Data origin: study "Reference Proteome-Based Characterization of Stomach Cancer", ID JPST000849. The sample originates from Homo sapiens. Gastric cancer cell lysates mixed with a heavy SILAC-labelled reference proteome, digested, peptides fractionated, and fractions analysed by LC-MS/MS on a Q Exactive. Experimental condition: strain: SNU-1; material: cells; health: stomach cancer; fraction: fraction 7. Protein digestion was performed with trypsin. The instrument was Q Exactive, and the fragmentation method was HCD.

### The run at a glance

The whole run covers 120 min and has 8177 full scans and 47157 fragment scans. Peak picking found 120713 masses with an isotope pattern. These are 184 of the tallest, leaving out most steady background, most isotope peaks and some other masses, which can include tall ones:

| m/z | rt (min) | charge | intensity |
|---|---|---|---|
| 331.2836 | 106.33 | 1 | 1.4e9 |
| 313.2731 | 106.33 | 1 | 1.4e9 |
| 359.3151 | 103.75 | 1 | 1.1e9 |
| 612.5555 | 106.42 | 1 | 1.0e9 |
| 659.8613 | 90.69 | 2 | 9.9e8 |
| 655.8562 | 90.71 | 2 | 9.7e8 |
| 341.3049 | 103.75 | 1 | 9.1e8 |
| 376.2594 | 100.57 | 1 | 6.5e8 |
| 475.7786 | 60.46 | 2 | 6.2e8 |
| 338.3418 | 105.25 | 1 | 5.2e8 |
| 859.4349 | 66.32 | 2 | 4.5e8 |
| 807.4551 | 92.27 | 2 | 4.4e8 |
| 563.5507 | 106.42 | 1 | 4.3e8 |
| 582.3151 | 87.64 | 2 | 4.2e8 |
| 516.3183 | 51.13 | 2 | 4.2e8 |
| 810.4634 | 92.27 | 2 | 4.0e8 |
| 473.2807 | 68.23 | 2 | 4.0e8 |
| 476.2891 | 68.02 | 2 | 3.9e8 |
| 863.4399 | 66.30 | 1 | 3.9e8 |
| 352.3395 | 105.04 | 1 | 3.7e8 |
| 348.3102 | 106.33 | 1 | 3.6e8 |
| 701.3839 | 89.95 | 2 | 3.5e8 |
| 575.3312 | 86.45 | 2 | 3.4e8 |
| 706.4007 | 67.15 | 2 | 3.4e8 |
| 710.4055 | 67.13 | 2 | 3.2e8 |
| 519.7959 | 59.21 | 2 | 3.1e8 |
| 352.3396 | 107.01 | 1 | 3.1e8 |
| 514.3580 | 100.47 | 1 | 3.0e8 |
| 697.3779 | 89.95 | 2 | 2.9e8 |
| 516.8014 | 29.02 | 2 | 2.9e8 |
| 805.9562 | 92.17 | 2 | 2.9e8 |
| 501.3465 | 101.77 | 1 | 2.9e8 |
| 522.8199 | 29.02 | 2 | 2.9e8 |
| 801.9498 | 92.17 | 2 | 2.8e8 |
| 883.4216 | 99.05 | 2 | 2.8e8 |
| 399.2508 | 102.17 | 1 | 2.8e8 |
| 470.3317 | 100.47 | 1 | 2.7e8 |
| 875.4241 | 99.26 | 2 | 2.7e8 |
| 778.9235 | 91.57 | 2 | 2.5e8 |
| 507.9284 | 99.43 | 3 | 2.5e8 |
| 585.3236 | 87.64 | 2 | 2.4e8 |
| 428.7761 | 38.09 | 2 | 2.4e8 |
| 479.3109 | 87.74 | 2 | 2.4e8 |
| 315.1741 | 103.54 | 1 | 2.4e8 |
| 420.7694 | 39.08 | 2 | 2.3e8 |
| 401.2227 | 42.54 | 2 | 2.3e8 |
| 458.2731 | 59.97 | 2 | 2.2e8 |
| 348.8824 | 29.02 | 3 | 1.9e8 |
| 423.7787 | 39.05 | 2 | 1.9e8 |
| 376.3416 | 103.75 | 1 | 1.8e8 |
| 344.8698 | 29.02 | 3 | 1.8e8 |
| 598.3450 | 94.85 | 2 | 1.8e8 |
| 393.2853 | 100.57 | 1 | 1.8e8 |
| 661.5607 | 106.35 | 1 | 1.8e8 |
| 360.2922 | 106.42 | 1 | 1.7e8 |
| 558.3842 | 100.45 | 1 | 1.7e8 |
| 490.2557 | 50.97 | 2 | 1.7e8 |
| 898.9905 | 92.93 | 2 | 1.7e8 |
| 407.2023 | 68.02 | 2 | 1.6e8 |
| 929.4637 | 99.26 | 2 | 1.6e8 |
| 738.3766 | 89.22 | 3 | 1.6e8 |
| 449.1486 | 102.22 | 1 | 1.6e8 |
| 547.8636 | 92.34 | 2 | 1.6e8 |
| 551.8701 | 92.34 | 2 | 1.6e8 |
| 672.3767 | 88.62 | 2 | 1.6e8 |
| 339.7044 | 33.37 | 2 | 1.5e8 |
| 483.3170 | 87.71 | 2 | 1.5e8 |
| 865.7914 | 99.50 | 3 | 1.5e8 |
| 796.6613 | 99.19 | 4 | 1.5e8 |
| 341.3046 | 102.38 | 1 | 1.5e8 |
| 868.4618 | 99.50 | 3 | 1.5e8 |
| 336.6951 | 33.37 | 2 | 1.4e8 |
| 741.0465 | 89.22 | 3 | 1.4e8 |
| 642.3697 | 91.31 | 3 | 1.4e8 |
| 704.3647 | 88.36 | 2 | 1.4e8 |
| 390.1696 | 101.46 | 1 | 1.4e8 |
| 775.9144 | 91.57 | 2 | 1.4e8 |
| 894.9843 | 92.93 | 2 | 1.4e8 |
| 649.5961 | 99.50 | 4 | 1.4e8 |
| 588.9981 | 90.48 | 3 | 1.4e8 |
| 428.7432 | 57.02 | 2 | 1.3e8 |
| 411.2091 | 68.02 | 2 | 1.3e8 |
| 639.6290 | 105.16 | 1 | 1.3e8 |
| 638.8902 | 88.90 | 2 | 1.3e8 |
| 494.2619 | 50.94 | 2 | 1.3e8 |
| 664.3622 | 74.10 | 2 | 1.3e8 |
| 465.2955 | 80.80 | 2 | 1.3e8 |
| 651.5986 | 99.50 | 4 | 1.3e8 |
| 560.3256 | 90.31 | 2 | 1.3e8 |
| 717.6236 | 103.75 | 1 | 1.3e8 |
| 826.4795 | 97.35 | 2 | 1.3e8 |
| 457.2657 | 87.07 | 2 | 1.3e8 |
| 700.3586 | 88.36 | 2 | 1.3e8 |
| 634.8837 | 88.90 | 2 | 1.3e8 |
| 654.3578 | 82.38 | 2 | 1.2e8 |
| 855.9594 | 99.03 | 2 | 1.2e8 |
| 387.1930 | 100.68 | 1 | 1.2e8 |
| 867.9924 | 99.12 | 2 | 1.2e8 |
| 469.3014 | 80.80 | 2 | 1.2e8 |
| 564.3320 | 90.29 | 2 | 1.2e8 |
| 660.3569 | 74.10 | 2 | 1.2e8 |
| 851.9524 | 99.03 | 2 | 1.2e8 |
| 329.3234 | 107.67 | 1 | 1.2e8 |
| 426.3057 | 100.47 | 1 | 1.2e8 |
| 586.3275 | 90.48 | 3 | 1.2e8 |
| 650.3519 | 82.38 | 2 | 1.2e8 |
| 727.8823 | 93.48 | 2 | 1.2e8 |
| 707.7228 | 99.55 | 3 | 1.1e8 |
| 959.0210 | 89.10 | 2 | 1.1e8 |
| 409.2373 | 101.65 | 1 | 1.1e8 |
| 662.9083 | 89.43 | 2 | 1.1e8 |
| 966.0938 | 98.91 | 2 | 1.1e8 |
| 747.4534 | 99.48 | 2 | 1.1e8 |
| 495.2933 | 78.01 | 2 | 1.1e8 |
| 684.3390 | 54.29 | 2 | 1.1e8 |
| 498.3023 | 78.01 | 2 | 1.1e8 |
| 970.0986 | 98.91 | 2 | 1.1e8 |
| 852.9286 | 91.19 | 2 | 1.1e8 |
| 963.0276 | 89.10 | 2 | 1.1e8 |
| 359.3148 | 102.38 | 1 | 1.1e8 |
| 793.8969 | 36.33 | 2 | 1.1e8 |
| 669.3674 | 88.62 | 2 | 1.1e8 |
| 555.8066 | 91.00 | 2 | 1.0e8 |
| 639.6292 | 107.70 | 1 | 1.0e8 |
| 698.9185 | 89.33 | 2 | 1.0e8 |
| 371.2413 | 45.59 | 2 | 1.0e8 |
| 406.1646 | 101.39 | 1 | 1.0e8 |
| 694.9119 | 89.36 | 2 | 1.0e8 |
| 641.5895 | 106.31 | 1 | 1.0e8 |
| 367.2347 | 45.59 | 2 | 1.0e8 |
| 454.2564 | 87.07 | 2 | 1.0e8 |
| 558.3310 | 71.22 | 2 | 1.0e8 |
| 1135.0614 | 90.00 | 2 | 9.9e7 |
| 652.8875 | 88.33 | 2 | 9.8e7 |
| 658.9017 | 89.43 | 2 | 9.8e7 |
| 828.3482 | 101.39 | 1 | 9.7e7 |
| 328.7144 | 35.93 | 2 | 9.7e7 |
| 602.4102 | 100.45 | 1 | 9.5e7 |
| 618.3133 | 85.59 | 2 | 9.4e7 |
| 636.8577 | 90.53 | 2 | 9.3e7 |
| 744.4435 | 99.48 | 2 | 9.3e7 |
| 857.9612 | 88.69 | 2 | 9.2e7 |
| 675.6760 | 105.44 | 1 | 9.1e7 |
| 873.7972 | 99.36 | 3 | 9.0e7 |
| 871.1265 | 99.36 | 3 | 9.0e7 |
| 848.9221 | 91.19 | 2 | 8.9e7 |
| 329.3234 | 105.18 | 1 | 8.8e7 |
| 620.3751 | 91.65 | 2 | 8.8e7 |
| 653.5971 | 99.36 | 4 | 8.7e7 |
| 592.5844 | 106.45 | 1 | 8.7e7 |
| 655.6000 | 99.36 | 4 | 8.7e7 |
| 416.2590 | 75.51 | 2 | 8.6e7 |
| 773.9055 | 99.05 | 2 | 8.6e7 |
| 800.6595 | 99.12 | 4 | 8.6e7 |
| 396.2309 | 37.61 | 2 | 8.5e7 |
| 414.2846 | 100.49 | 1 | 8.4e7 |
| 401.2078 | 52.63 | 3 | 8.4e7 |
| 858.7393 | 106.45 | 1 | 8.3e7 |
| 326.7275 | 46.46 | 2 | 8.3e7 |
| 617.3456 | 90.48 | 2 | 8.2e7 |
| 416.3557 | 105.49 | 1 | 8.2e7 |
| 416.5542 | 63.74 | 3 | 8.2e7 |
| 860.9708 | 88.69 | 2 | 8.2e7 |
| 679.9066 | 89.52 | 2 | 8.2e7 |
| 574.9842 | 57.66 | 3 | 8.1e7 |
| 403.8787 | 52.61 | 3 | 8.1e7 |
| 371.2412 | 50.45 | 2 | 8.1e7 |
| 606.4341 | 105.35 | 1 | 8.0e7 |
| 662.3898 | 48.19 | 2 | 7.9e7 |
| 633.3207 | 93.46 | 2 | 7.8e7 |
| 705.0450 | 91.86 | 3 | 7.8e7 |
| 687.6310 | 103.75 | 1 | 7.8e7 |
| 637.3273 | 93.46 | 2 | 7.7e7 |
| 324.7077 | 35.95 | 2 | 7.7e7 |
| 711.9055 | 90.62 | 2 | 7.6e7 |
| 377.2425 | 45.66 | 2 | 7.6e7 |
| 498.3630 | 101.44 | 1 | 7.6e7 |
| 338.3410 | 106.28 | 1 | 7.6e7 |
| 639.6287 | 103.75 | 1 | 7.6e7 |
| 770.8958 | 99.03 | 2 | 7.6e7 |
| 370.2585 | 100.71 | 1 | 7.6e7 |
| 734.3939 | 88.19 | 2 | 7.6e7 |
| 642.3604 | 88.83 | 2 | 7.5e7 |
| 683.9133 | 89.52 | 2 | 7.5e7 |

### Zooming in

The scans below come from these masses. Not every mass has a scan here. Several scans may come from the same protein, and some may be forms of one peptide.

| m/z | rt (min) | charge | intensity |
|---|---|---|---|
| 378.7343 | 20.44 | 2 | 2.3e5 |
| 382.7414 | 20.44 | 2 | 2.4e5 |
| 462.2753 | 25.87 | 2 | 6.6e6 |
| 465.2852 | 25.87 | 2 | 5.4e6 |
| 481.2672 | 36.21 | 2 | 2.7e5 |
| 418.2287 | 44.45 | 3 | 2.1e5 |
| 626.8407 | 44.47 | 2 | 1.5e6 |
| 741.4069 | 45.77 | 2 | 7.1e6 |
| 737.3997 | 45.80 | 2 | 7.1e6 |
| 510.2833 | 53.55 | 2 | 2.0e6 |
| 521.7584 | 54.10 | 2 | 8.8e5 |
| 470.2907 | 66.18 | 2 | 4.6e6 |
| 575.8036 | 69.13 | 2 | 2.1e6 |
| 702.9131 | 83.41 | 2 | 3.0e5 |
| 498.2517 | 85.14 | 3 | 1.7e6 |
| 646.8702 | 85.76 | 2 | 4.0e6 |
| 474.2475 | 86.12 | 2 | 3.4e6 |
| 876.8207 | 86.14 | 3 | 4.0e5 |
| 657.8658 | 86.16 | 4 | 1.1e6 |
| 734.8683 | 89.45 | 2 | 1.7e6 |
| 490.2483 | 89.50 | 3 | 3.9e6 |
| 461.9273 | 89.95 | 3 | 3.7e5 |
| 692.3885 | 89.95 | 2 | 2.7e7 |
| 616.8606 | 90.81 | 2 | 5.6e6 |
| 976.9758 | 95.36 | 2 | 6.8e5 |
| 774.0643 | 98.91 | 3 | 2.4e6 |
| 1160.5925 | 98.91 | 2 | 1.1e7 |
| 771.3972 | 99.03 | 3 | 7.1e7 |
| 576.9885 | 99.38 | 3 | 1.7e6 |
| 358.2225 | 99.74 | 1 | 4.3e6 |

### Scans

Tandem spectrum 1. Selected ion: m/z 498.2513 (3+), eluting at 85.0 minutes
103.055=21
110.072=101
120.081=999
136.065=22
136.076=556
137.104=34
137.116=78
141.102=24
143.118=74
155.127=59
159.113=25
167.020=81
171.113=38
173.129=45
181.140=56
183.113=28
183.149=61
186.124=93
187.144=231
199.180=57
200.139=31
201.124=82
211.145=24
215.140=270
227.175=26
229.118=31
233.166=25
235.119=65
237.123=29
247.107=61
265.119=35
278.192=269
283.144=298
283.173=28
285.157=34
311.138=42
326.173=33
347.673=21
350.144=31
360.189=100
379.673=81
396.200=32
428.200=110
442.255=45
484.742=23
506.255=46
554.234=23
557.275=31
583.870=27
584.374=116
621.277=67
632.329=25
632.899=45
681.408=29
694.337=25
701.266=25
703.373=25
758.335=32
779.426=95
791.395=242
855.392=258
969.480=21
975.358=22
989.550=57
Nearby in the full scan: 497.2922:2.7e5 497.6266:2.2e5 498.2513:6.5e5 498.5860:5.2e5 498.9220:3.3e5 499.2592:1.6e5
First choice: FYTLIPHDFGM(+15.99)K(+8.01), probability 0.99
Explained peaks:
- F immonium, 120.081
- Y immonium, 136.076
- a2, 283.144
- TL internal, 215.140
- y7, 855.392
- y7-CH4SO, 791.395
- TL-CO internal, 187.144
- y7^2, 428.200
- H immonium, 110.072
- y6^2, 379.673
- y1-H2O, 137.116
- y5, 621.277
- PH internal, 235.119
- YT-H2O internal, 247.107
- IP-CO internal, 183.149
- y1, 155.127
- LI-CO internal, 199.180
- y4, 506.255
- y4-CH4SO, 442.255
- b2, 311.138
- YT internal, 265.119
- y7-CH4SO^2, 396.200
- y6, 758.335
- PHD internal, 350.144
- YT-CO internal, 237.123
- LI internal, 227.175
- y6-CH4SO, 694.337
- IP internal, 211.145
- y8^2, 484.742
- PHDFG internal, 554.234
- b8-H2O, 969.480
- y6-CH4SO^2, 347.673

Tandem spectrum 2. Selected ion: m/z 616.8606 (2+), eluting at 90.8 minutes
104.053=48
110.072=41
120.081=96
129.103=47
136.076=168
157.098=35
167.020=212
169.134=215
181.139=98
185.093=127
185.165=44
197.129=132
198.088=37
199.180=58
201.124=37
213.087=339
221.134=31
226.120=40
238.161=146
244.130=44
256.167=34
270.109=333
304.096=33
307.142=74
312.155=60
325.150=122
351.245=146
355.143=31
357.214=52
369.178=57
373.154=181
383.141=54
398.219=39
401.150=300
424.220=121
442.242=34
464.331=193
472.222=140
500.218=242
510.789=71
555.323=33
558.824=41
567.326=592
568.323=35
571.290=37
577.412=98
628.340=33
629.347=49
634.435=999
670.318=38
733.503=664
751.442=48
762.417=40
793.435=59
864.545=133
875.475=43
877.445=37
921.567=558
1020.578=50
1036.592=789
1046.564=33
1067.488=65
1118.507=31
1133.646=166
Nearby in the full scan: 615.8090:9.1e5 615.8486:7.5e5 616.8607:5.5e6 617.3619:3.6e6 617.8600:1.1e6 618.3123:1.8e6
First choice: VPDGMVGLIIGR(+6.02), probability 0.99
Explained peaks:
- y6, 634.435
- y10, 1036.592
- y7, 733.503
- y11^2, 567.326
- y9, 921.567
- PD internal, 213.087
- PDG internal, 270.109
- PDGM internal, 401.150
- b5, 500.218
- a2, 169.134
- y4, 464.331
- y11, 1133.646
- y2, 238.161
- y3, 351.245
- a5, 472.222
- y8, 864.545
- b2, 197.129
- PD-CO internal, 185.093
- y5, 577.412
- y1, 181.139
- b3, 312.155
- b4, 369.178
- M immonium, 104.053
- VG-CO internal, 129.103
- VG internal, 157.098
- DGM internal, 304.096
- y2-NH3, 221.134

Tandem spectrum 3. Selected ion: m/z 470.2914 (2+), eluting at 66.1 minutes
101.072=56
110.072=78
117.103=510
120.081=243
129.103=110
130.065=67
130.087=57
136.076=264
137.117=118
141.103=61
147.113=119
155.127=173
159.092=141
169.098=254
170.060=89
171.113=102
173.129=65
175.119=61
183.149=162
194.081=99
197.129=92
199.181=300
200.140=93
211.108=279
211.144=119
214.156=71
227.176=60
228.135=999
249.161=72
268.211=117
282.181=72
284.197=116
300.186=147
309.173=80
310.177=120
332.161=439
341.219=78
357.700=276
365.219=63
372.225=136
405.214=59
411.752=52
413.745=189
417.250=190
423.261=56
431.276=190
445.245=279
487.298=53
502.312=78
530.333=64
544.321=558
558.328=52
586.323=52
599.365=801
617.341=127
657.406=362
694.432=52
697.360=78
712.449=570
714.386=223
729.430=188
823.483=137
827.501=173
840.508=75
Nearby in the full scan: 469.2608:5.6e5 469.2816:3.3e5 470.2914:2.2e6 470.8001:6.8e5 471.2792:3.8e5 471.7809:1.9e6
First choice: VQLPAYLK(+8.01), probability 0.99
Explained peaks:
- b2, 228.135
- y5, 599.365
- y6, 712.449
- PAY internal, 332.161
- LPAY internal, 445.245
- b2-NH3, 211.108
- Y immonium, 136.076
- y3, 431.276
- y1, 155.127
- y5^2, 300.186
- y7-NH3, 823.483
- y1-H2O, 137.117
- y2, 268.211
- a2, 200.140
- b3, 341.219
- y4, 502.312
- y7, 840.508
- LPA internal, 282.181
- Q immonium, 101.072

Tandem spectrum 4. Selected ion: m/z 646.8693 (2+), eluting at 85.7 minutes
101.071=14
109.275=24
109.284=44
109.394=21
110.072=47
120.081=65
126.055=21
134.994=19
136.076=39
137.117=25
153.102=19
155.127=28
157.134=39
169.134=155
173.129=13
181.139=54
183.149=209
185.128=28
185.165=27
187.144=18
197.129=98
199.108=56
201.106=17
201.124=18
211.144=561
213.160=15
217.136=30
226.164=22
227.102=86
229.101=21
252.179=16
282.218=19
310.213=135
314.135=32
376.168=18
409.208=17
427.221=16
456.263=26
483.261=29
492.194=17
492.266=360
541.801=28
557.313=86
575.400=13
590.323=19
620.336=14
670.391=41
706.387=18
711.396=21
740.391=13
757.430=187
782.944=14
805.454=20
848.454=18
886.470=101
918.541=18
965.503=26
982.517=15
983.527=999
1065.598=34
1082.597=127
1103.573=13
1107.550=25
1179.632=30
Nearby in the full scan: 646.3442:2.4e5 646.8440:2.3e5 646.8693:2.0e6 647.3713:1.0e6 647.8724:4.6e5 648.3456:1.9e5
First choice: LPVPESITGFAR(+6.02), probability 0.99
Explained peaks:
- y9, 983.527
- b2, 211.144
- y9^2, 492.266
- a2, 183.149
- y7, 757.430
- PV-CO internal, 169.134
- b3, 310.213
- y10, 1082.597
- y8, 886.470
- PV internal, 197.129
- PE internal, 227.102
- y5, 557.313
- F immonium, 120.081
- PE-CO internal, 199.108
- y1, 181.139
- PES internal, 314.135
- y9-H2O^2, 483.261
- y10^2, 541.801
- y4, 456.263
- y11^2, 590.323
- a3, 282.218
- SI internal, 201.124
- y2, 252.179
- PESI internal, 427.221
- SI-CO internal, 173.129

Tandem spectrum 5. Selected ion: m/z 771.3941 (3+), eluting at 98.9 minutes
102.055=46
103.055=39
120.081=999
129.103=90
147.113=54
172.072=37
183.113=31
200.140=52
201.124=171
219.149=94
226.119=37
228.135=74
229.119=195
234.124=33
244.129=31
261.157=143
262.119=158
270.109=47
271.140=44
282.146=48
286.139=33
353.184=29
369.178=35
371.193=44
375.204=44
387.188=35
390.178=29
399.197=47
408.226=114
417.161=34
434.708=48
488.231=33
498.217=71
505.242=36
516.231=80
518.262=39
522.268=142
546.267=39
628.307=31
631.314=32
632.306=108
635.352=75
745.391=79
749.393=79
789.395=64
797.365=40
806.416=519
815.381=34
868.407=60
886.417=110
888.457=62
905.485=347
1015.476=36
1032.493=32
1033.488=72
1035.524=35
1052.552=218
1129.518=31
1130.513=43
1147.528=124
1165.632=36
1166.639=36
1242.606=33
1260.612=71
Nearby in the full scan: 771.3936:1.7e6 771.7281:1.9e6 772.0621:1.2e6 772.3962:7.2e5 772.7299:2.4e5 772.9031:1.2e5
First choice: VEGTEPTTAFNLFVGNLNFNK, probability 0.99
Explained peaks:
- F immonium, 120.081
- y7, 806.416
- y8, 905.485
- y9, 1052.552
- b2, 229.119
- a2, 201.124
- FN internal, 262.119
- y2, 261.157
- y4, 522.268
- b11, 1147.528
- y3, 408.226
- b9, 886.417
- PTTAFN internal, 632.306
- y1-H2O, 129.103
- b5, 516.231
- y6, 749.393
- y5, 635.352
- NL internal, 228.135
- b10, 1033.488
- b5-H2O, 498.217
- b12, 1260.612
- y7-NH3, 789.395
- y8-NH3, 888.457
- b9-H2O, 868.407
- y1, 147.113
- NL-CO internal, 200.140
- GNLN internal, 399.197
- E immonium, 102.055
- PTTA internal, 371.193
- y6^2, 375.204
- VGN internal, 271.140
- b11-H2O+i, 1130.513
- b8-H2O, 797.365
- y9-NH3^2, 518.262
- GN internal, 172.072
- y10+i, 1166.639
- b10-H2O, 1015.476
- y10, 1165.632
- y4-NH3, 505.242
- b4, 387.188
- y9-NH3, 1035.524
- b4-H2O, 369.178
- EGTE internal, 417.161
- b8, 815.381
- b3, 286.139
- FN-CO internal, 234.124
- b12-H2O, 1242.606
- b11-H2O, 1129.518
- y2-NH3, 244.129

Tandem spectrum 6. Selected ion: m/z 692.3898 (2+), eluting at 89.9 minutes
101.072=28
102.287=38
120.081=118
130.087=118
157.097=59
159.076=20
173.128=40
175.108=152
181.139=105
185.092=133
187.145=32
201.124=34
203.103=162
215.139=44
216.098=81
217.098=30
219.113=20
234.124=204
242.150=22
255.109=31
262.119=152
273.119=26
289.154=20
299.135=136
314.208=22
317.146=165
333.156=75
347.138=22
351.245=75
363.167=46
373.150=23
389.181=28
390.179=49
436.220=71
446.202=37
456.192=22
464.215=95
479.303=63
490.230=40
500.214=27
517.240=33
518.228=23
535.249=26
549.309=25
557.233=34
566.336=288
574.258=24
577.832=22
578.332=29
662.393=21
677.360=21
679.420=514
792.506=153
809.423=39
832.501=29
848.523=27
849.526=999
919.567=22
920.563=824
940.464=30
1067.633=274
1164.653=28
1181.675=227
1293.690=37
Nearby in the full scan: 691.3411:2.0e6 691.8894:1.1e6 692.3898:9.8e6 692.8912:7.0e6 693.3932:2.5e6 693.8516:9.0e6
First choice: TTNFAGILSQGLR(+6.02), probability 0.99
Explained peaks:
- y8, 849.526
- y9, 920.563
- y6, 679.420
- y5, 566.336
- y10, 1067.633
- y11, 1181.675
- NF-CO internal, 234.124
- b3, 317.146
- b2, 203.103
- y7, 792.506
- a2, 175.108
- NF internal, 262.119
- b3-H2O, 299.135
- b2-H2O, 185.092
- F immonium, 120.081
- y1, 181.139
- b4, 464.215
- TN internal, 216.098
- y3, 351.245
- NFA internal, 333.156
- a4, 436.220
- y4, 479.303
- NFAG internal, 390.179
- TNF internal, 363.167
- LS-CO internal, 173.128
- b4-H2O, 446.202
- LS internal, 201.124
- b5-H2O, 517.240
- SQG-H2O internal, 255.109
- y8-NH3, 832.501
- Q immonium, 101.072
- y11-NH3, 1164.653
- b5, 535.249
- SQG internal, 273.119
- y5-NH3, 549.309
- b6-H2O, 574.258
- b5-NH3, 518.228
- ILS internal, 314.208
- AGI internal, 242.150
- y6-NH3, 662.393
- FA internal, 219.113
- a3, 289.154

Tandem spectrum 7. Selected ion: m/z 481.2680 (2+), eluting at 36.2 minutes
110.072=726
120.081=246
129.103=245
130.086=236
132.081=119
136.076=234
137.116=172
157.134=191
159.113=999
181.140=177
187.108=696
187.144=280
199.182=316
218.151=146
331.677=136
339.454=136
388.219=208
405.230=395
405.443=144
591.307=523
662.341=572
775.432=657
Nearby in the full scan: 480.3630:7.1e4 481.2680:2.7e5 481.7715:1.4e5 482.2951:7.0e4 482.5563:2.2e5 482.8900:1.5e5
First choice: SVLAWHSR(+6.02), probability 0.99
Explained peaks:
- a2, 159.113
- H immonium, 110.072
- b2, 187.108
- y6, 775.432
- y5, 662.341
- y4, 591.307
- y3, 405.230
- y6^2, 388.219
- y1, 181.140
- y5^2, 331.677

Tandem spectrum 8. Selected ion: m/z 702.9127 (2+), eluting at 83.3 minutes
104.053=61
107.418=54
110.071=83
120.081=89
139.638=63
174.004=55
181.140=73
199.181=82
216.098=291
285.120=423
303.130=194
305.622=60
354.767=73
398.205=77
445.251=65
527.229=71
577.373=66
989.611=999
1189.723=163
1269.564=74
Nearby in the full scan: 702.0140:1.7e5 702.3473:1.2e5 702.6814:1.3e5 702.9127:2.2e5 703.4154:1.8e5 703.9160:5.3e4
First choice: SQSLPTTLLSPVR(+6.02), probability 0.90
Explained peaks:
- y9, 989.611
- b3-H2O, 285.120
- b2, 216.098
- b3, 303.130
- y11, 1189.723
- b4-H2O, 398.205
- y1, 181.140
- y5, 577.373

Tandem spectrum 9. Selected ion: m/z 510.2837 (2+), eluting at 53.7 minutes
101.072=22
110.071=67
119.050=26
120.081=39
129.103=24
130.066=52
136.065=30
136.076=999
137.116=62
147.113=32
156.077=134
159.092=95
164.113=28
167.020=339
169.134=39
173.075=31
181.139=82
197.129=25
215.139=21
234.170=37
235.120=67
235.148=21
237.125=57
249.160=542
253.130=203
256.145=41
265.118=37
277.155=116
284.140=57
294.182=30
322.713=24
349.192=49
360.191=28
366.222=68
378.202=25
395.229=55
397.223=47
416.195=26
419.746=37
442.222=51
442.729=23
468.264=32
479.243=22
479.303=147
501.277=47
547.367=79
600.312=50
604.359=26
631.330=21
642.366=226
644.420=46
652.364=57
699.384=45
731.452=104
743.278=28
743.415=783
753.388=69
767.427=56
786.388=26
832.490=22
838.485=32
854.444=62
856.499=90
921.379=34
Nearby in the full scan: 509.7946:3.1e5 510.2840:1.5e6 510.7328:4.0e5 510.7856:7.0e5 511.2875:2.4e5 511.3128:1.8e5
First choice: YLTYLNAR(+6.02), probability 0.99
Explained peaks:
- Y immonium, 136.076
- y6, 743.415
- a2, 249.160
- y5, 642.366
- y4, 479.303
- b2, 277.155
- y7, 856.499
- y1, 181.139
- y3, 366.222
- TY-CO internal, 237.125
- y3-NH3, 349.192
- parent-H2O^2, 501.277
- y7-H2O^2, 419.746
- TY internal, 265.118
- y7-H2O, 838.485
- y1-NH3, 164.113
- b3-H2O, 360.191
- LT-H2O internal, 197.129
- b3, 378.202
- LT internal, 215.139
- y2-NH3, 235.148

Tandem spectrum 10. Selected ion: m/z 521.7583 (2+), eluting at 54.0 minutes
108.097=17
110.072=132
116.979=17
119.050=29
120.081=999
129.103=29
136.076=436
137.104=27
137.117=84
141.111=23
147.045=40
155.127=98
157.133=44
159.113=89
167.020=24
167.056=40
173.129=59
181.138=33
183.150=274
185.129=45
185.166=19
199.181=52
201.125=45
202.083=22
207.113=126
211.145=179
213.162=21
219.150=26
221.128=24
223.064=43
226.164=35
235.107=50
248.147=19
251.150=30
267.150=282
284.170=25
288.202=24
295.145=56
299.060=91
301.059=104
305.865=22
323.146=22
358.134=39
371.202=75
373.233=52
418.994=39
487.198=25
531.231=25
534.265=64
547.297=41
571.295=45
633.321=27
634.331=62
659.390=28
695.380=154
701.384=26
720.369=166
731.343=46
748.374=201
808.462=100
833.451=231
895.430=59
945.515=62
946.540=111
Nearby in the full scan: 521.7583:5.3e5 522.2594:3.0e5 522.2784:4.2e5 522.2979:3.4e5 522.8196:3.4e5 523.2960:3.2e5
First choice: FFNSSSFAK(+8.01), probability 0.95
Explained peaks:
- F immonium, 120.081
- a2, 267.150
- y7, 748.374
- y1, 155.127
- y1-H2O, 137.117
- y6, 634.331
- b2, 295.145
- y3, 373.233
- y7-NH3, 731.343
- y5, 547.297
- y2, 226.164

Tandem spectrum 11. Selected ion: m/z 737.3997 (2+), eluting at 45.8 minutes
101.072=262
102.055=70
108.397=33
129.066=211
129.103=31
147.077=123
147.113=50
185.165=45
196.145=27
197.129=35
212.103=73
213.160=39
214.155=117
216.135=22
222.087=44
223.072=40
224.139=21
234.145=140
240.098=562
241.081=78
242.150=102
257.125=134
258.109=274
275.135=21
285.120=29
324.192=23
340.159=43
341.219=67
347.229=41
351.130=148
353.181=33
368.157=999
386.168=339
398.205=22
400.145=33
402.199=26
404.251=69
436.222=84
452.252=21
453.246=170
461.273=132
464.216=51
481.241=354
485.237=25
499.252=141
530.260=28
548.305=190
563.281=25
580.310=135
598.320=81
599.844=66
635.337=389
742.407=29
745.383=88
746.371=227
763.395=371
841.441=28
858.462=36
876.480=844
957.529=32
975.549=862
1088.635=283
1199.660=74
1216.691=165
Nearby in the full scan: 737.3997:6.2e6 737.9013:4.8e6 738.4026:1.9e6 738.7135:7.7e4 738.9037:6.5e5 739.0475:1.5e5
First choice: EQQIVIQSSGGLSK, probability 0.99
Explained peaks:
- b3-H2O, 368.157
- y10, 975.549
- y9, 876.480
- b2-H2O, 240.098
- y7, 635.337
- y8, 763.395
- b4-H2O, 481.241
- b3, 386.168
- y11, 1088.635
- b2, 258.109
- Q immonium, 101.072
- y8-NH3, 746.371
- y6, 548.305
- y12, 1216.691
- b4, 499.252
- y2, 234.145
- b5-H2O, 580.310
- QQ internal, 257.125
- y5, 461.273
- QI-CO internal, 214.155
- QI internal, 242.150
- y8-H2O, 745.383
- b5, 598.320
- b2-NH3, 241.081
- y12-NH3, 1199.660
- a1, 102.055
- y4, 404.251
- QIV internal, 341.219
- y12-H2O^2, 599.844
- y1, 147.113
- IV-CO internal, 185.165
- y3, 347.229
- IV internal, 213.160
- y9-H2O, 858.462
- y1-H2O, 129.103
- y2-H2O, 216.135

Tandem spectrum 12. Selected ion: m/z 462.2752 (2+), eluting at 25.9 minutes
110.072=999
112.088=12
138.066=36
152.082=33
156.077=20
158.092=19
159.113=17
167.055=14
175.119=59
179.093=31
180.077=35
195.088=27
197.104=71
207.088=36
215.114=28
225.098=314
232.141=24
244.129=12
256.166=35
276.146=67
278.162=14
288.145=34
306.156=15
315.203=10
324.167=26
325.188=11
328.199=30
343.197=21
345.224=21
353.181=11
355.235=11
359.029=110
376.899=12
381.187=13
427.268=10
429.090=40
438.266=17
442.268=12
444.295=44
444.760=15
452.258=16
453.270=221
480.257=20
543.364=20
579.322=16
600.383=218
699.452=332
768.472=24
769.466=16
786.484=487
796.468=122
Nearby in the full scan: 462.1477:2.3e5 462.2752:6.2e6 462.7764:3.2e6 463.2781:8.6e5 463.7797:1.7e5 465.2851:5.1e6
First choice: HSVGVVIGR, probability 0.99
Explained peaks:
- H immonium, 110.072
- y8, 786.484
- y7, 699.452
- b2, 225.098
- parent-H2O^2, 453.270
- y6, 600.383
- a2, 197.104
- y1, 175.119
- y4, 444.295
- b2-H2O, 207.088
- VGV internal, 256.166
- y3-NH3, 328.199
- y2-NH3, 215.114
- b3, 324.167
- y8-H2O, 768.472
- y2, 232.141
- SVGV internal, 343.197
- y3, 345.224
- y5, 543.364
- b5, 480.257
- y1-NH3, 158.092
- b6, 579.322
- b3-H2O, 306.156
- b4, 381.187
- R-NH3 immonium, 112.088
- SVG internal, 244.129
- VGVV internal, 355.235
- y4-NH3, 427.268

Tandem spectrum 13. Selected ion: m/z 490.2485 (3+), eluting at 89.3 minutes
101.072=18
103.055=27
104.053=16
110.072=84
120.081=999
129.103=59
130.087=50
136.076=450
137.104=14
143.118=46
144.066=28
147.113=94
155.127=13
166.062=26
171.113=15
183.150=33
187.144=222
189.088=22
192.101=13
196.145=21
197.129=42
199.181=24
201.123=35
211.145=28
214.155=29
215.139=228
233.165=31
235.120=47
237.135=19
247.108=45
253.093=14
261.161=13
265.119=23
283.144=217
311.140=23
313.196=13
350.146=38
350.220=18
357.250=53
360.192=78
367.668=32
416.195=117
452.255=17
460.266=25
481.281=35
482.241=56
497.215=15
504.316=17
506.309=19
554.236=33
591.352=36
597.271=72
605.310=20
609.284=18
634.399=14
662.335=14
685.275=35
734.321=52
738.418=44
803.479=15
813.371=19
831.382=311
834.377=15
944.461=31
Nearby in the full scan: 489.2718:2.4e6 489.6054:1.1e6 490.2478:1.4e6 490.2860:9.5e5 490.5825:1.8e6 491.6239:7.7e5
Against scan 1, the neutral mass is about 24.01 Da lighter. Recurring here: that scan's b2. Moved by the same mass, divided by the ion's charge: scan 1's y4 to 482.241, y5 to 597.271, y6^2 to 367.668, y7 to 831.382, y7^2 to 416.195.
First choice: FYTLIPHDFGMK, probability 0.99
Explained peaks:
- F immonium, 120.081
- Y immonium, 136.076
- y7, 831.382
- TL internal, 215.139
- TL-CO internal, 187.144
- a2, 283.144
- y7^2, 416.195
- y1, 147.113
- H immonium, 110.072
- y5, 597.271
- y1-H2O, 129.103
- y4, 482.241
- y1-NH3, 130.087
- PH internal, 235.120
- YT-H2O internal, 247.108
- TL-H2O internal, 197.129
- PHD internal, 350.146
- PHDFGM internal, 685.275
- IP-CO internal, 183.150
- PHDFG internal, 554.236
- y6^2, 367.668
- y8, 944.461
- IP internal, 211.145
- YT internal, 265.119
- b2, 311.140
- y7-H2O, 813.371
- M immonium, 104.053
- PHDF internal, 497.215
- HD internal, 253.093

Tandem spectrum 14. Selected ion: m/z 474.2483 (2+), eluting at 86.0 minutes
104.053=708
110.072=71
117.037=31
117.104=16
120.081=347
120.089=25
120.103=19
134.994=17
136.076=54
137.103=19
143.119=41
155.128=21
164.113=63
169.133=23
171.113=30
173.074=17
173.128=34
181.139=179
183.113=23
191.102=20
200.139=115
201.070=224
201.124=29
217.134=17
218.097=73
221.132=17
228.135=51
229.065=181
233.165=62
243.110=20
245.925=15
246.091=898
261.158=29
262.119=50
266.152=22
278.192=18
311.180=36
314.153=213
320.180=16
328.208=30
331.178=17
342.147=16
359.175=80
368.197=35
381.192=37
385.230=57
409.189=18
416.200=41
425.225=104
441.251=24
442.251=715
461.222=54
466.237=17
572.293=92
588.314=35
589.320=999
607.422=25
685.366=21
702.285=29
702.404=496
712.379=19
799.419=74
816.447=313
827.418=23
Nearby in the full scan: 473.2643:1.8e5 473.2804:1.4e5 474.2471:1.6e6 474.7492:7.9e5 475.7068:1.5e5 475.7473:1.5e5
First choice: MNIFGGFR(+6.02), probability 0.99
Explained peaks:
- y5, 589.320
- b2, 246.091
- y4, 442.251
- M immonium, 104.053
- y6, 702.404
- F immonium, 120.081
- y7, 816.447
- b2-NH3, 229.065
- y1, 181.139
- NI-CO internal, 200.139
- y4-NH3, 425.225
- y5-NH3, 572.293
- b3, 359.175
- y7-NH3, 799.419
- a2, 218.097
- y1-NH3, 164.113
- IF-CO internal, 233.165
- y3, 385.230
- NI internal, 228.135
- FGG internal, 262.119
- y2-NH3, 311.180
- y2, 328.208
- IF internal, 261.158
- FGGF internal, 409.189
- a3, 331.178
- b3-NH3, 342.147

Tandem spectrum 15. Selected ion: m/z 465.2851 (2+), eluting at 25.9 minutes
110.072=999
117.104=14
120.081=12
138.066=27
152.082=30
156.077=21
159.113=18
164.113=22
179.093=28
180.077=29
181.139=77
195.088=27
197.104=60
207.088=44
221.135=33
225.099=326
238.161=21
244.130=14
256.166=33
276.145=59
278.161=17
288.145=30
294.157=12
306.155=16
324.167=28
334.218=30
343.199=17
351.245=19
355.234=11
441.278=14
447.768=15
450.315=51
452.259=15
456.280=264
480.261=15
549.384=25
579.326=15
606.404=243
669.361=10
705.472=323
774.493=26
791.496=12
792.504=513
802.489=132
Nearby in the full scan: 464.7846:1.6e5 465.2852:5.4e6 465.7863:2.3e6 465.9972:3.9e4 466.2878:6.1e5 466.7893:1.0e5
Compared with scan 12, this peptide measures about 6.02 Da heavier. Shared peaks include that scan's b2, b3, b5 and b6. Shifted by that mass: that scan's y1 to 181.139, y2 to 238.161, y3 to 351.245, y4 to 450.315, y5 to 549.384.
First choice: HSVGVVIGR(+6.02), probability 0.99
Explained peaks:
- H immonium, 110.072
- y8, 792.504
- b2, 225.099
- y7, 705.472
- parent-H2O^2, 456.280
- y6, 606.404
- y1, 181.139
- a2, 197.104
- y4, 450.315
- b2-H2O, 207.088
- VGV internal, 256.166
- y2-NH3, 221.135
- y3-NH3, 334.218
- b3, 324.167
- y8-H2O, 774.493
- y5, 549.384
- y1-NH3, 164.113
- y2, 238.161
- y3, 351.245
- SVGV internal, 343.199
- b3-H2O, 306.155
- b5, 480.261
- b6, 579.326
- a5, 452.259
- SVG internal, 244.130
- VGVV internal, 355.234

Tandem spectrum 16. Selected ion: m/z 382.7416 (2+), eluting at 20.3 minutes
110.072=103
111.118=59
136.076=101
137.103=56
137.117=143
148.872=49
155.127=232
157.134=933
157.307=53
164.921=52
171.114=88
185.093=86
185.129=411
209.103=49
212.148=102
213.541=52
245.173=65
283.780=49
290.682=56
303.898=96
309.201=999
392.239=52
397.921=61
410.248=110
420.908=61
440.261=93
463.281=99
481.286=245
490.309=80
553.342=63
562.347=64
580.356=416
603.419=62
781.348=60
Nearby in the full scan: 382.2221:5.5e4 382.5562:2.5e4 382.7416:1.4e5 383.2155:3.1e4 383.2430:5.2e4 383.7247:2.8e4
First choice: ALVATPGK(+8.01), probability 0.99
Explained peaks:
- y3, 309.201
- a2, 157.134
- y6, 580.356
- b2, 185.129
- y5, 481.286
- y1, 155.127
- y1-H2O, 137.117
- y4, 410.248
- y2, 212.148
- y5-H2O, 463.281
- VA internal, 171.114
- y6-H2O, 562.347
- b6, 553.342
- y6^2, 290.682
- y4-H2O, 392.239

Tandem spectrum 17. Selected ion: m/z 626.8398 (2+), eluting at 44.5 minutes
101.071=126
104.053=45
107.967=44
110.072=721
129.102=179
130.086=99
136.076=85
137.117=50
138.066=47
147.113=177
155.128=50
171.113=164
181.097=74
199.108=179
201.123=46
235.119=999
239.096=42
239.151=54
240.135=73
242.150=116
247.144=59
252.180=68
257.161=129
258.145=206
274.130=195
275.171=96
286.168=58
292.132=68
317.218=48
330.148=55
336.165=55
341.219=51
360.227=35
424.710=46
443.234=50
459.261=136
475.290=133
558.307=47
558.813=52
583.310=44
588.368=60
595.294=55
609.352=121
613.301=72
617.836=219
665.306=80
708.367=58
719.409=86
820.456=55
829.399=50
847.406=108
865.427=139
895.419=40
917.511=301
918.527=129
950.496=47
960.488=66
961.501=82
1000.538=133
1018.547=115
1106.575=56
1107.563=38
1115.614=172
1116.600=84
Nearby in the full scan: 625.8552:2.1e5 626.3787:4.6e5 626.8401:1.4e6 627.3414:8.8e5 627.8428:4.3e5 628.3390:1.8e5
First choice: HPTPTMLSIQK, probability 0.99
Explained peaks:
- b2, 235.119
- H immonium, 110.072
- y8, 917.511
- parent-H2O^2, 617.836
- y2-NH3, 258.145
- y1-H2O, 129.102
- PT internal, 199.108
- y1, 147.113
- y10, 1115.614
- PT-CO internal, 171.113
- b8, 865.427
- y8^2, 459.261
- y9-H2O, 1000.538
- y4, 475.290
- y2-H2O, 257.161
- Q immonium, 101.071
- IQ internal, 242.150
- y9, 1018.547
- b8-H2O, 847.406
- y1-NH3, 130.086
- y2, 275.171
- y6, 719.409
- b6, 665.306
- PT-H2O internal, 181.097
- b9-H2O, 960.488
- y5, 588.368
- b10, 1106.575
- y7, 820.456
- b3, 336.165
- PTM internal, 330.148
- y10^2+i, 558.813
- PTML internal, 443.234
- y10^2, 558.307
- LS internal, 201.123
- M immonium, 104.053

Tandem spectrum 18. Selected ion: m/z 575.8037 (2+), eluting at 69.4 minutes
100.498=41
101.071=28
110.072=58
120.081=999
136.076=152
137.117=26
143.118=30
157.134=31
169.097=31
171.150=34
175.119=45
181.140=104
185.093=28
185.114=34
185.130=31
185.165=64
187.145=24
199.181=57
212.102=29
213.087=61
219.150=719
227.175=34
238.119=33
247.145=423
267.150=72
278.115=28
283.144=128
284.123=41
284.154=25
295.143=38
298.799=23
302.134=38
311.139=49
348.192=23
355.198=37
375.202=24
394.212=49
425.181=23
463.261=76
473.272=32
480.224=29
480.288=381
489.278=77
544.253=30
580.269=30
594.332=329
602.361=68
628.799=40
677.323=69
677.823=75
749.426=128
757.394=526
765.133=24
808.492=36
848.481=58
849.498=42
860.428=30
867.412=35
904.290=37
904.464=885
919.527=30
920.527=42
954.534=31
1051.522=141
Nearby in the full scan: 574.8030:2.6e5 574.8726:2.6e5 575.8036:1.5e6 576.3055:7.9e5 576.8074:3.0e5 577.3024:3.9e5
First choice: VFFYNPTTR(+6.02), probability 0.99
Explained peaks:
- F immonium, 120.081
- y7, 904.464
- a2, 219.150
- y6, 757.394
- b2, 247.145
- y4, 480.288
- y5, 594.332
- Y immonium, 136.076
- FY-CO internal, 283.144
- y1, 181.140
- y4-NH3, 463.261
- FF-CO internal, 267.150
- FY internal, 311.139
- b3, 394.212
- FF internal, 295.143
- NP internal, 212.102
- YN internal, 278.115
- FYN internal, 425.181

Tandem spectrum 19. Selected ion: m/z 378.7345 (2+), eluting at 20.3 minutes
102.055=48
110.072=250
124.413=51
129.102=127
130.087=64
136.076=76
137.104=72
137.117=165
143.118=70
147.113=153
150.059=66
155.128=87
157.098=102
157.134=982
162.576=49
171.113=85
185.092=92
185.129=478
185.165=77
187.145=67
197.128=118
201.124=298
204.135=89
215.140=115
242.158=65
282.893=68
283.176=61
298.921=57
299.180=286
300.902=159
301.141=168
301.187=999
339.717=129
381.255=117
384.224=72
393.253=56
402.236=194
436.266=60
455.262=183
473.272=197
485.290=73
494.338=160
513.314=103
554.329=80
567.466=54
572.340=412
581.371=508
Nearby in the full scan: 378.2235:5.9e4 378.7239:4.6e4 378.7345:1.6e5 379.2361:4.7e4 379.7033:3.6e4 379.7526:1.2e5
Relative to scan 16, this peptide measures about 8.01 Da lighter. The peaks in common include that scan's b2. Shifted by that mass: scan 16's y1 to 147.113, y2 to 204.135, y3 to 301.187, y4 to 402.236, y5 to 473.272.
First choice: ALVATPGK, probability 0.99
Explained peaks:
- y3, 301.187
- a2, 157.134
- b2, 185.129
- y6, 572.340
- y5, 473.272
- y4, 402.236
- y5-H2O, 455.262
- y1, 147.113
- y1-H2O, 129.102
- y2, 204.135
- VA internal, 171.113
- y6-H2O, 554.329
- y4-H2O, 384.224
- VA-CO internal, 143.118
- y1-NH3, 130.087
- y3-H2O, 283.176

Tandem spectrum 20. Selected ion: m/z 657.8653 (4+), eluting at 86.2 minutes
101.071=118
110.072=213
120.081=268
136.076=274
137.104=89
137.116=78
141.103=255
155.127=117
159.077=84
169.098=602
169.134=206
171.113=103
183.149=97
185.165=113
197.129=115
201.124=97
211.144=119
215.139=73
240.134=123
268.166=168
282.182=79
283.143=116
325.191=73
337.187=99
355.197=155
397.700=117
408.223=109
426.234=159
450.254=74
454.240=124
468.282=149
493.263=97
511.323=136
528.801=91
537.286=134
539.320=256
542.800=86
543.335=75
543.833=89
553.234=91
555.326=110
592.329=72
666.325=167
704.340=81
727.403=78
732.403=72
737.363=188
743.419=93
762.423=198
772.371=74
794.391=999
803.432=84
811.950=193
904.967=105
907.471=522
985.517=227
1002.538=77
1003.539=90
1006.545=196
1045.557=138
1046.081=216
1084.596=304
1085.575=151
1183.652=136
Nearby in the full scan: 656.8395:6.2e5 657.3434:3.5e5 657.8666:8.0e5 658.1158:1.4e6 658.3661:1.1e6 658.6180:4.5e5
First choice: APVSALPLAPNHLGGGAVVLGAESHASK(+8.01), probability 0.99
Explained peaks:
- y8, 794.391
- b2, 169.098
- y9, 907.471
- b6, 539.320
- a2, 141.103
- H immonium, 110.072
- PV-CO internal, 169.134
- b17^2, 762.423
- y10, 1006.545
- b18^2, 811.950
- y7, 737.363
- b3, 268.166
- y6, 666.325
- b5, 426.234
- b4, 355.197
- PVSAL internal, 468.282
- y22^2, 1045.557
- a6, 511.323
- y5, 537.286
- y9^2, 454.240
- LP internal, 211.144
- y8^2, 397.700
- y1, 155.127
- PV internal, 197.129
- b5-H2O, 408.223
- y19^2, 904.967
- LG internal, 171.113
- b4-H2O, 337.187
- LP-CO internal, 183.149
- SA internal, 159.077
- b18-NH3^2, 803.432
- ALP internal, 282.182
- y1-H2O, 137.116
- y4, 450.254

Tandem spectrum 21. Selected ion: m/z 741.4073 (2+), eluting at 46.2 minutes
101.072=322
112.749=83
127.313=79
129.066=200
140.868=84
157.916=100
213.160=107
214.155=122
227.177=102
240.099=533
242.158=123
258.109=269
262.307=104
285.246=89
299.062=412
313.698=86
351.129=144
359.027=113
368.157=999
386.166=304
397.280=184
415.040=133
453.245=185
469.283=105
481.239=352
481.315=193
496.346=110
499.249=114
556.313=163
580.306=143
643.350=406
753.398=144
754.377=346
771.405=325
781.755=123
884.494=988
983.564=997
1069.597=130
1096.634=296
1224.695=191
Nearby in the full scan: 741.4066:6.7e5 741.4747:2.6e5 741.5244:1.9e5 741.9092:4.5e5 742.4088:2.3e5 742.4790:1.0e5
Compared with scan 11, this peptide measures about 8.02 Da heavier. Shared peaks include scan 11's b2, b3 and b4. Moved by the same mass: scan 11's y2 to 242.158, y5 to 469.283, y6 to 556.313, y7 to 643.350, y8 to 771.405.
First choice: EQQIVIQSSGGLSK(+8.01), probability 0.99
Explained peaks:
- b3-H2O, 368.157
- y10, 983.564
- y9, 884.494
- b2-H2O, 240.099
- y7, 643.350
- b4-H2O, 481.239
- y8-NH3, 754.377
- y8, 771.405
- Q immonium, 101.072
- b3, 386.166
- y11, 1096.634
- b2, 258.109
- y12, 1224.695
- y6, 556.313
- y8-H2O, 753.398
- b5-H2O, 580.306
- y2, 242.158
- b4, 499.249
- IV internal, 213.160
- y5, 469.283

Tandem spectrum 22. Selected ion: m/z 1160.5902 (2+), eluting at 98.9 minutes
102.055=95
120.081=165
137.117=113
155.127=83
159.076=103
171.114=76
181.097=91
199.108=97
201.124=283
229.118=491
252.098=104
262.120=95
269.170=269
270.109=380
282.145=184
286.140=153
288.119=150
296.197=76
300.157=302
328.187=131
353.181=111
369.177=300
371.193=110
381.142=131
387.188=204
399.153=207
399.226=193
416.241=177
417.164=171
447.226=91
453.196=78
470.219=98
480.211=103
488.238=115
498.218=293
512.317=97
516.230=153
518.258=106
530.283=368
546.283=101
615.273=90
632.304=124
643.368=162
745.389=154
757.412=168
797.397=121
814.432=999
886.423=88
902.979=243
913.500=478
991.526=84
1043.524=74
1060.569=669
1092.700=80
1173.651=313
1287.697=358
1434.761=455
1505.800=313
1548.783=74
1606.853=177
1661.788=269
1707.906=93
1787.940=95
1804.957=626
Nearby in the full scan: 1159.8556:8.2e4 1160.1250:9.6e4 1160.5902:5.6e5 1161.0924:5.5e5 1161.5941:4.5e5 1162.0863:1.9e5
Relative to scan 5, this peptide measures about 8.01 Da heavier. The peaks in common include that scan's b2, b3, b4, b5 and b9. Moved by the same mass: scan 5's y2 to 269.170, y3 to 416.241, y4 to 530.283, y5 to 643.368, y6 to 757.412.
First choice: VEGTEPTTAFNLFVGNLNFNK(+8.01), probability 0.99
Explained peaks:
- y7, 814.432
- y9, 1060.569
- y16, 1804.957
- b2, 229.118
- y8, 913.500
- y12, 1434.761
- EGT-H2O internal, 270.109
- y4, 530.283
- y11, 1287.697
- y10, 1173.651
- y13, 1505.800
- PTT internal, 300.157
- b4-H2O, 369.177
- b5-H2O, 498.218
- a2, 201.124
- y2, 269.170
- y16^2, 902.979
- b4, 387.188
- PTT-H2O internal, 282.145
- y3, 416.241
- y14, 1606.853
- EGTE internal, 417.164
- y6, 757.412
- F immonium, 120.081
- y5, 643.368
- b5, 516.230
- b3, 286.140
- EGT internal, 288.119
- PTTAFN internal, 632.304
- y7-NH3, 797.397
- a5, 488.238
- y1-H2O, 137.117
- PTTA internal, 371.193
- PTTAF internal, 518.258
- GT internal, 159.076
- PT internal, 199.108
- FN internal, 262.120
- E immonium, 102.055
- y16-NH3, 1787.940
- y15, 1707.906
- PT-H2O internal, 181.097
- b9, 886.423
- y1, 155.127
- PT-CO internal, 171.114

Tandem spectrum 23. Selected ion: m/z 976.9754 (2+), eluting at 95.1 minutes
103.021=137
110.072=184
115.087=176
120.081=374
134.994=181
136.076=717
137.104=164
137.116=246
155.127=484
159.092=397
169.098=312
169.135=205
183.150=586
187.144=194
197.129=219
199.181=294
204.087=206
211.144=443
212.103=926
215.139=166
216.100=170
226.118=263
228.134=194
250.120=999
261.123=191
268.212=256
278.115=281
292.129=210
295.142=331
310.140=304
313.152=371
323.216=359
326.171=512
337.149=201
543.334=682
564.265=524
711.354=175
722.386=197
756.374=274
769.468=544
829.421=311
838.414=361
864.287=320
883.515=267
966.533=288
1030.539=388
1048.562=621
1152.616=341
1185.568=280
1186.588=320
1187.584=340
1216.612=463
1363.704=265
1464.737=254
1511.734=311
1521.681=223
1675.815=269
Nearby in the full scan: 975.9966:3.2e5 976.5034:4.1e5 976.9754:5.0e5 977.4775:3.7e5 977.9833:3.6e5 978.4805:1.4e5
First choice: NYPNTFWM(+15.99)NPQYLIK(+8.01), probability 0.99
Explained peaks:
- a2, 250.120
- Y immonium, 136.076
- y6, 769.468
- y1, 155.127
- y9, 1216.612
- W immonium, 159.092
- y8, 1030.539
- F immonium, 120.081
- PNT internal, 313.152
- y13^2, 838.414
- PNT-H2O internal, 295.142
- y13-H2O^2, 829.421
- b2, 278.115
- y13, 1675.815
- y7, 883.515
- y10, 1363.704
- y2, 268.212
- y11, 1464.737
- y1-H2O, 137.116

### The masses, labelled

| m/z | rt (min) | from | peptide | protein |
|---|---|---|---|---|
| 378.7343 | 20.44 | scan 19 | ALVATPGK | NCL |
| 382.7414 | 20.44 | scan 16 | ALVATPGK(+8.01) | NCL |
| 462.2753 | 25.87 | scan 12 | HSVGVVIGR | KHSRP |
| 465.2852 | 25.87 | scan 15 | HSVGVVIGR(+6.02) | KHSRP |
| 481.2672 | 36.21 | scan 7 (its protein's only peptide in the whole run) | SVLAWHSR(+6.02) | NUDT12 (rests on one peptide) |
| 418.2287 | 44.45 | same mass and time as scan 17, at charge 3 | HPTPTMLSIQK | TCERG1 |
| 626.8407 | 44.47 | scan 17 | HPTPTMLSIQK | TCERG1 |
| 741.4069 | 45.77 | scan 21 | EQQIVIQSSGGLSK(+8.01) | HSPA9 |
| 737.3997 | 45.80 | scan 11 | EQQIVIQSSGGLSK | HSPA9 |
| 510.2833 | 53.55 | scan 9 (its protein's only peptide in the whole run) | YLTYLNAR(+6.02) | SLC44A2 (rests on one peptide) |
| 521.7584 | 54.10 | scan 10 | FFNSSSFAK(+8.01) | ITPRID2 |
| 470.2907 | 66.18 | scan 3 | VQLPAYLK(+8.01) | CISD2 |
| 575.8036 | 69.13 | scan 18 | VFFYNPTTR(+6.02) | TCERG1 |
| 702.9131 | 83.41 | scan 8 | SQSLPTTLLSPVR(+6.02) | ITPRID2 |
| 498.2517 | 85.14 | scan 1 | FYTLIPHDFGM(+15.99)K(+8.01) | PARP1 |
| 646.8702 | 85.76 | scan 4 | LPVPESITGFAR(+6.02) | CISD2 |
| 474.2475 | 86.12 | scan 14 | MNIFGGFR(+6.02) | SLC25A24 |
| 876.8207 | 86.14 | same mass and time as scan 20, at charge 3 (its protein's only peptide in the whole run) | APVSALPLAPNHLGGGAVVLGAESHASK(+8.01) | STX5 (rests on one peptide) |
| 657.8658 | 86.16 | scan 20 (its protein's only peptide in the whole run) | APVSALPLAPNHLGGGAVVLGAESHASK(+8.01) | STX5 (rests on one peptide) |
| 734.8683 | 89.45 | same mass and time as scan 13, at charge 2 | FYTLIPHDFGMK | PARP1 |
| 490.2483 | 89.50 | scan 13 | FYTLIPHDFGMK | PARP1 |
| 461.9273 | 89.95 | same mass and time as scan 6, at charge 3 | TTNFAGILSQGLR(+6.02) | PARP1 |
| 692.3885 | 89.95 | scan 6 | TTNFAGILSQGLR(+6.02) | PARP1 |
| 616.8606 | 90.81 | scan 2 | VPDGMVGLIIGR(+6.02) | KHSRP |
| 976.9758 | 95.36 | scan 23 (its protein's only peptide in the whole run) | NYPNTFWM(+15.99)NPQYLIK(+8.01) | CAPN2 (rests on one peptide) |
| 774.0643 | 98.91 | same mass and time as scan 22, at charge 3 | VEGTEPTTAFNLFVGNLNFNK(+8.01) | NCL |
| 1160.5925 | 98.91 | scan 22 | VEGTEPTTAFNLFVGNLNFNK(+8.01) | NCL |
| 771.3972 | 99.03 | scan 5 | VEGTEPTTAFNLFVGNLNFNK | NCL |
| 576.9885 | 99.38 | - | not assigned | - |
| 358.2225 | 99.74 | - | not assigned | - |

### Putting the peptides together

- Scans 1, 6 and 13: 2 peptides of Poly [ADP-ribose] polymerase 1 (PARP1, P09874). These scans cover residues 736-747 and 866-878 of its 1014 residues.
- Scans 2, 12 and 15: 2 peptides of Far upstream element-binding protein 2 (KHSRP, Q92945). These scans cover residues 151-162 and 332-340 of its 711 residues.
- Scans 3 and 4: 2 peptides of CDGSH iron-sulfur domain-containing protein 2 (CISD2, Q8N5K1). These scans cover residues 12-19 and 21-32 of its 135 residues.
- Scans 5, 16, 19 and 22: 2 peptides of Nucleolin (NCL, P19338). These scans cover residues 117-124 and 298-318 of its 710 residues.
- Scans 8 and 10: 2 peptides of Protein ITPRID2 (ITPRID2, P28290). These scans cover residues 204-212 and 737-749 of its 1259 residues.
- Scans 17 and 18: 2 peptides of Transcription elongation regulator 1 (TCERG1, O14776). These scans cover residues 544-552 and 589-599 of its 1098 residues.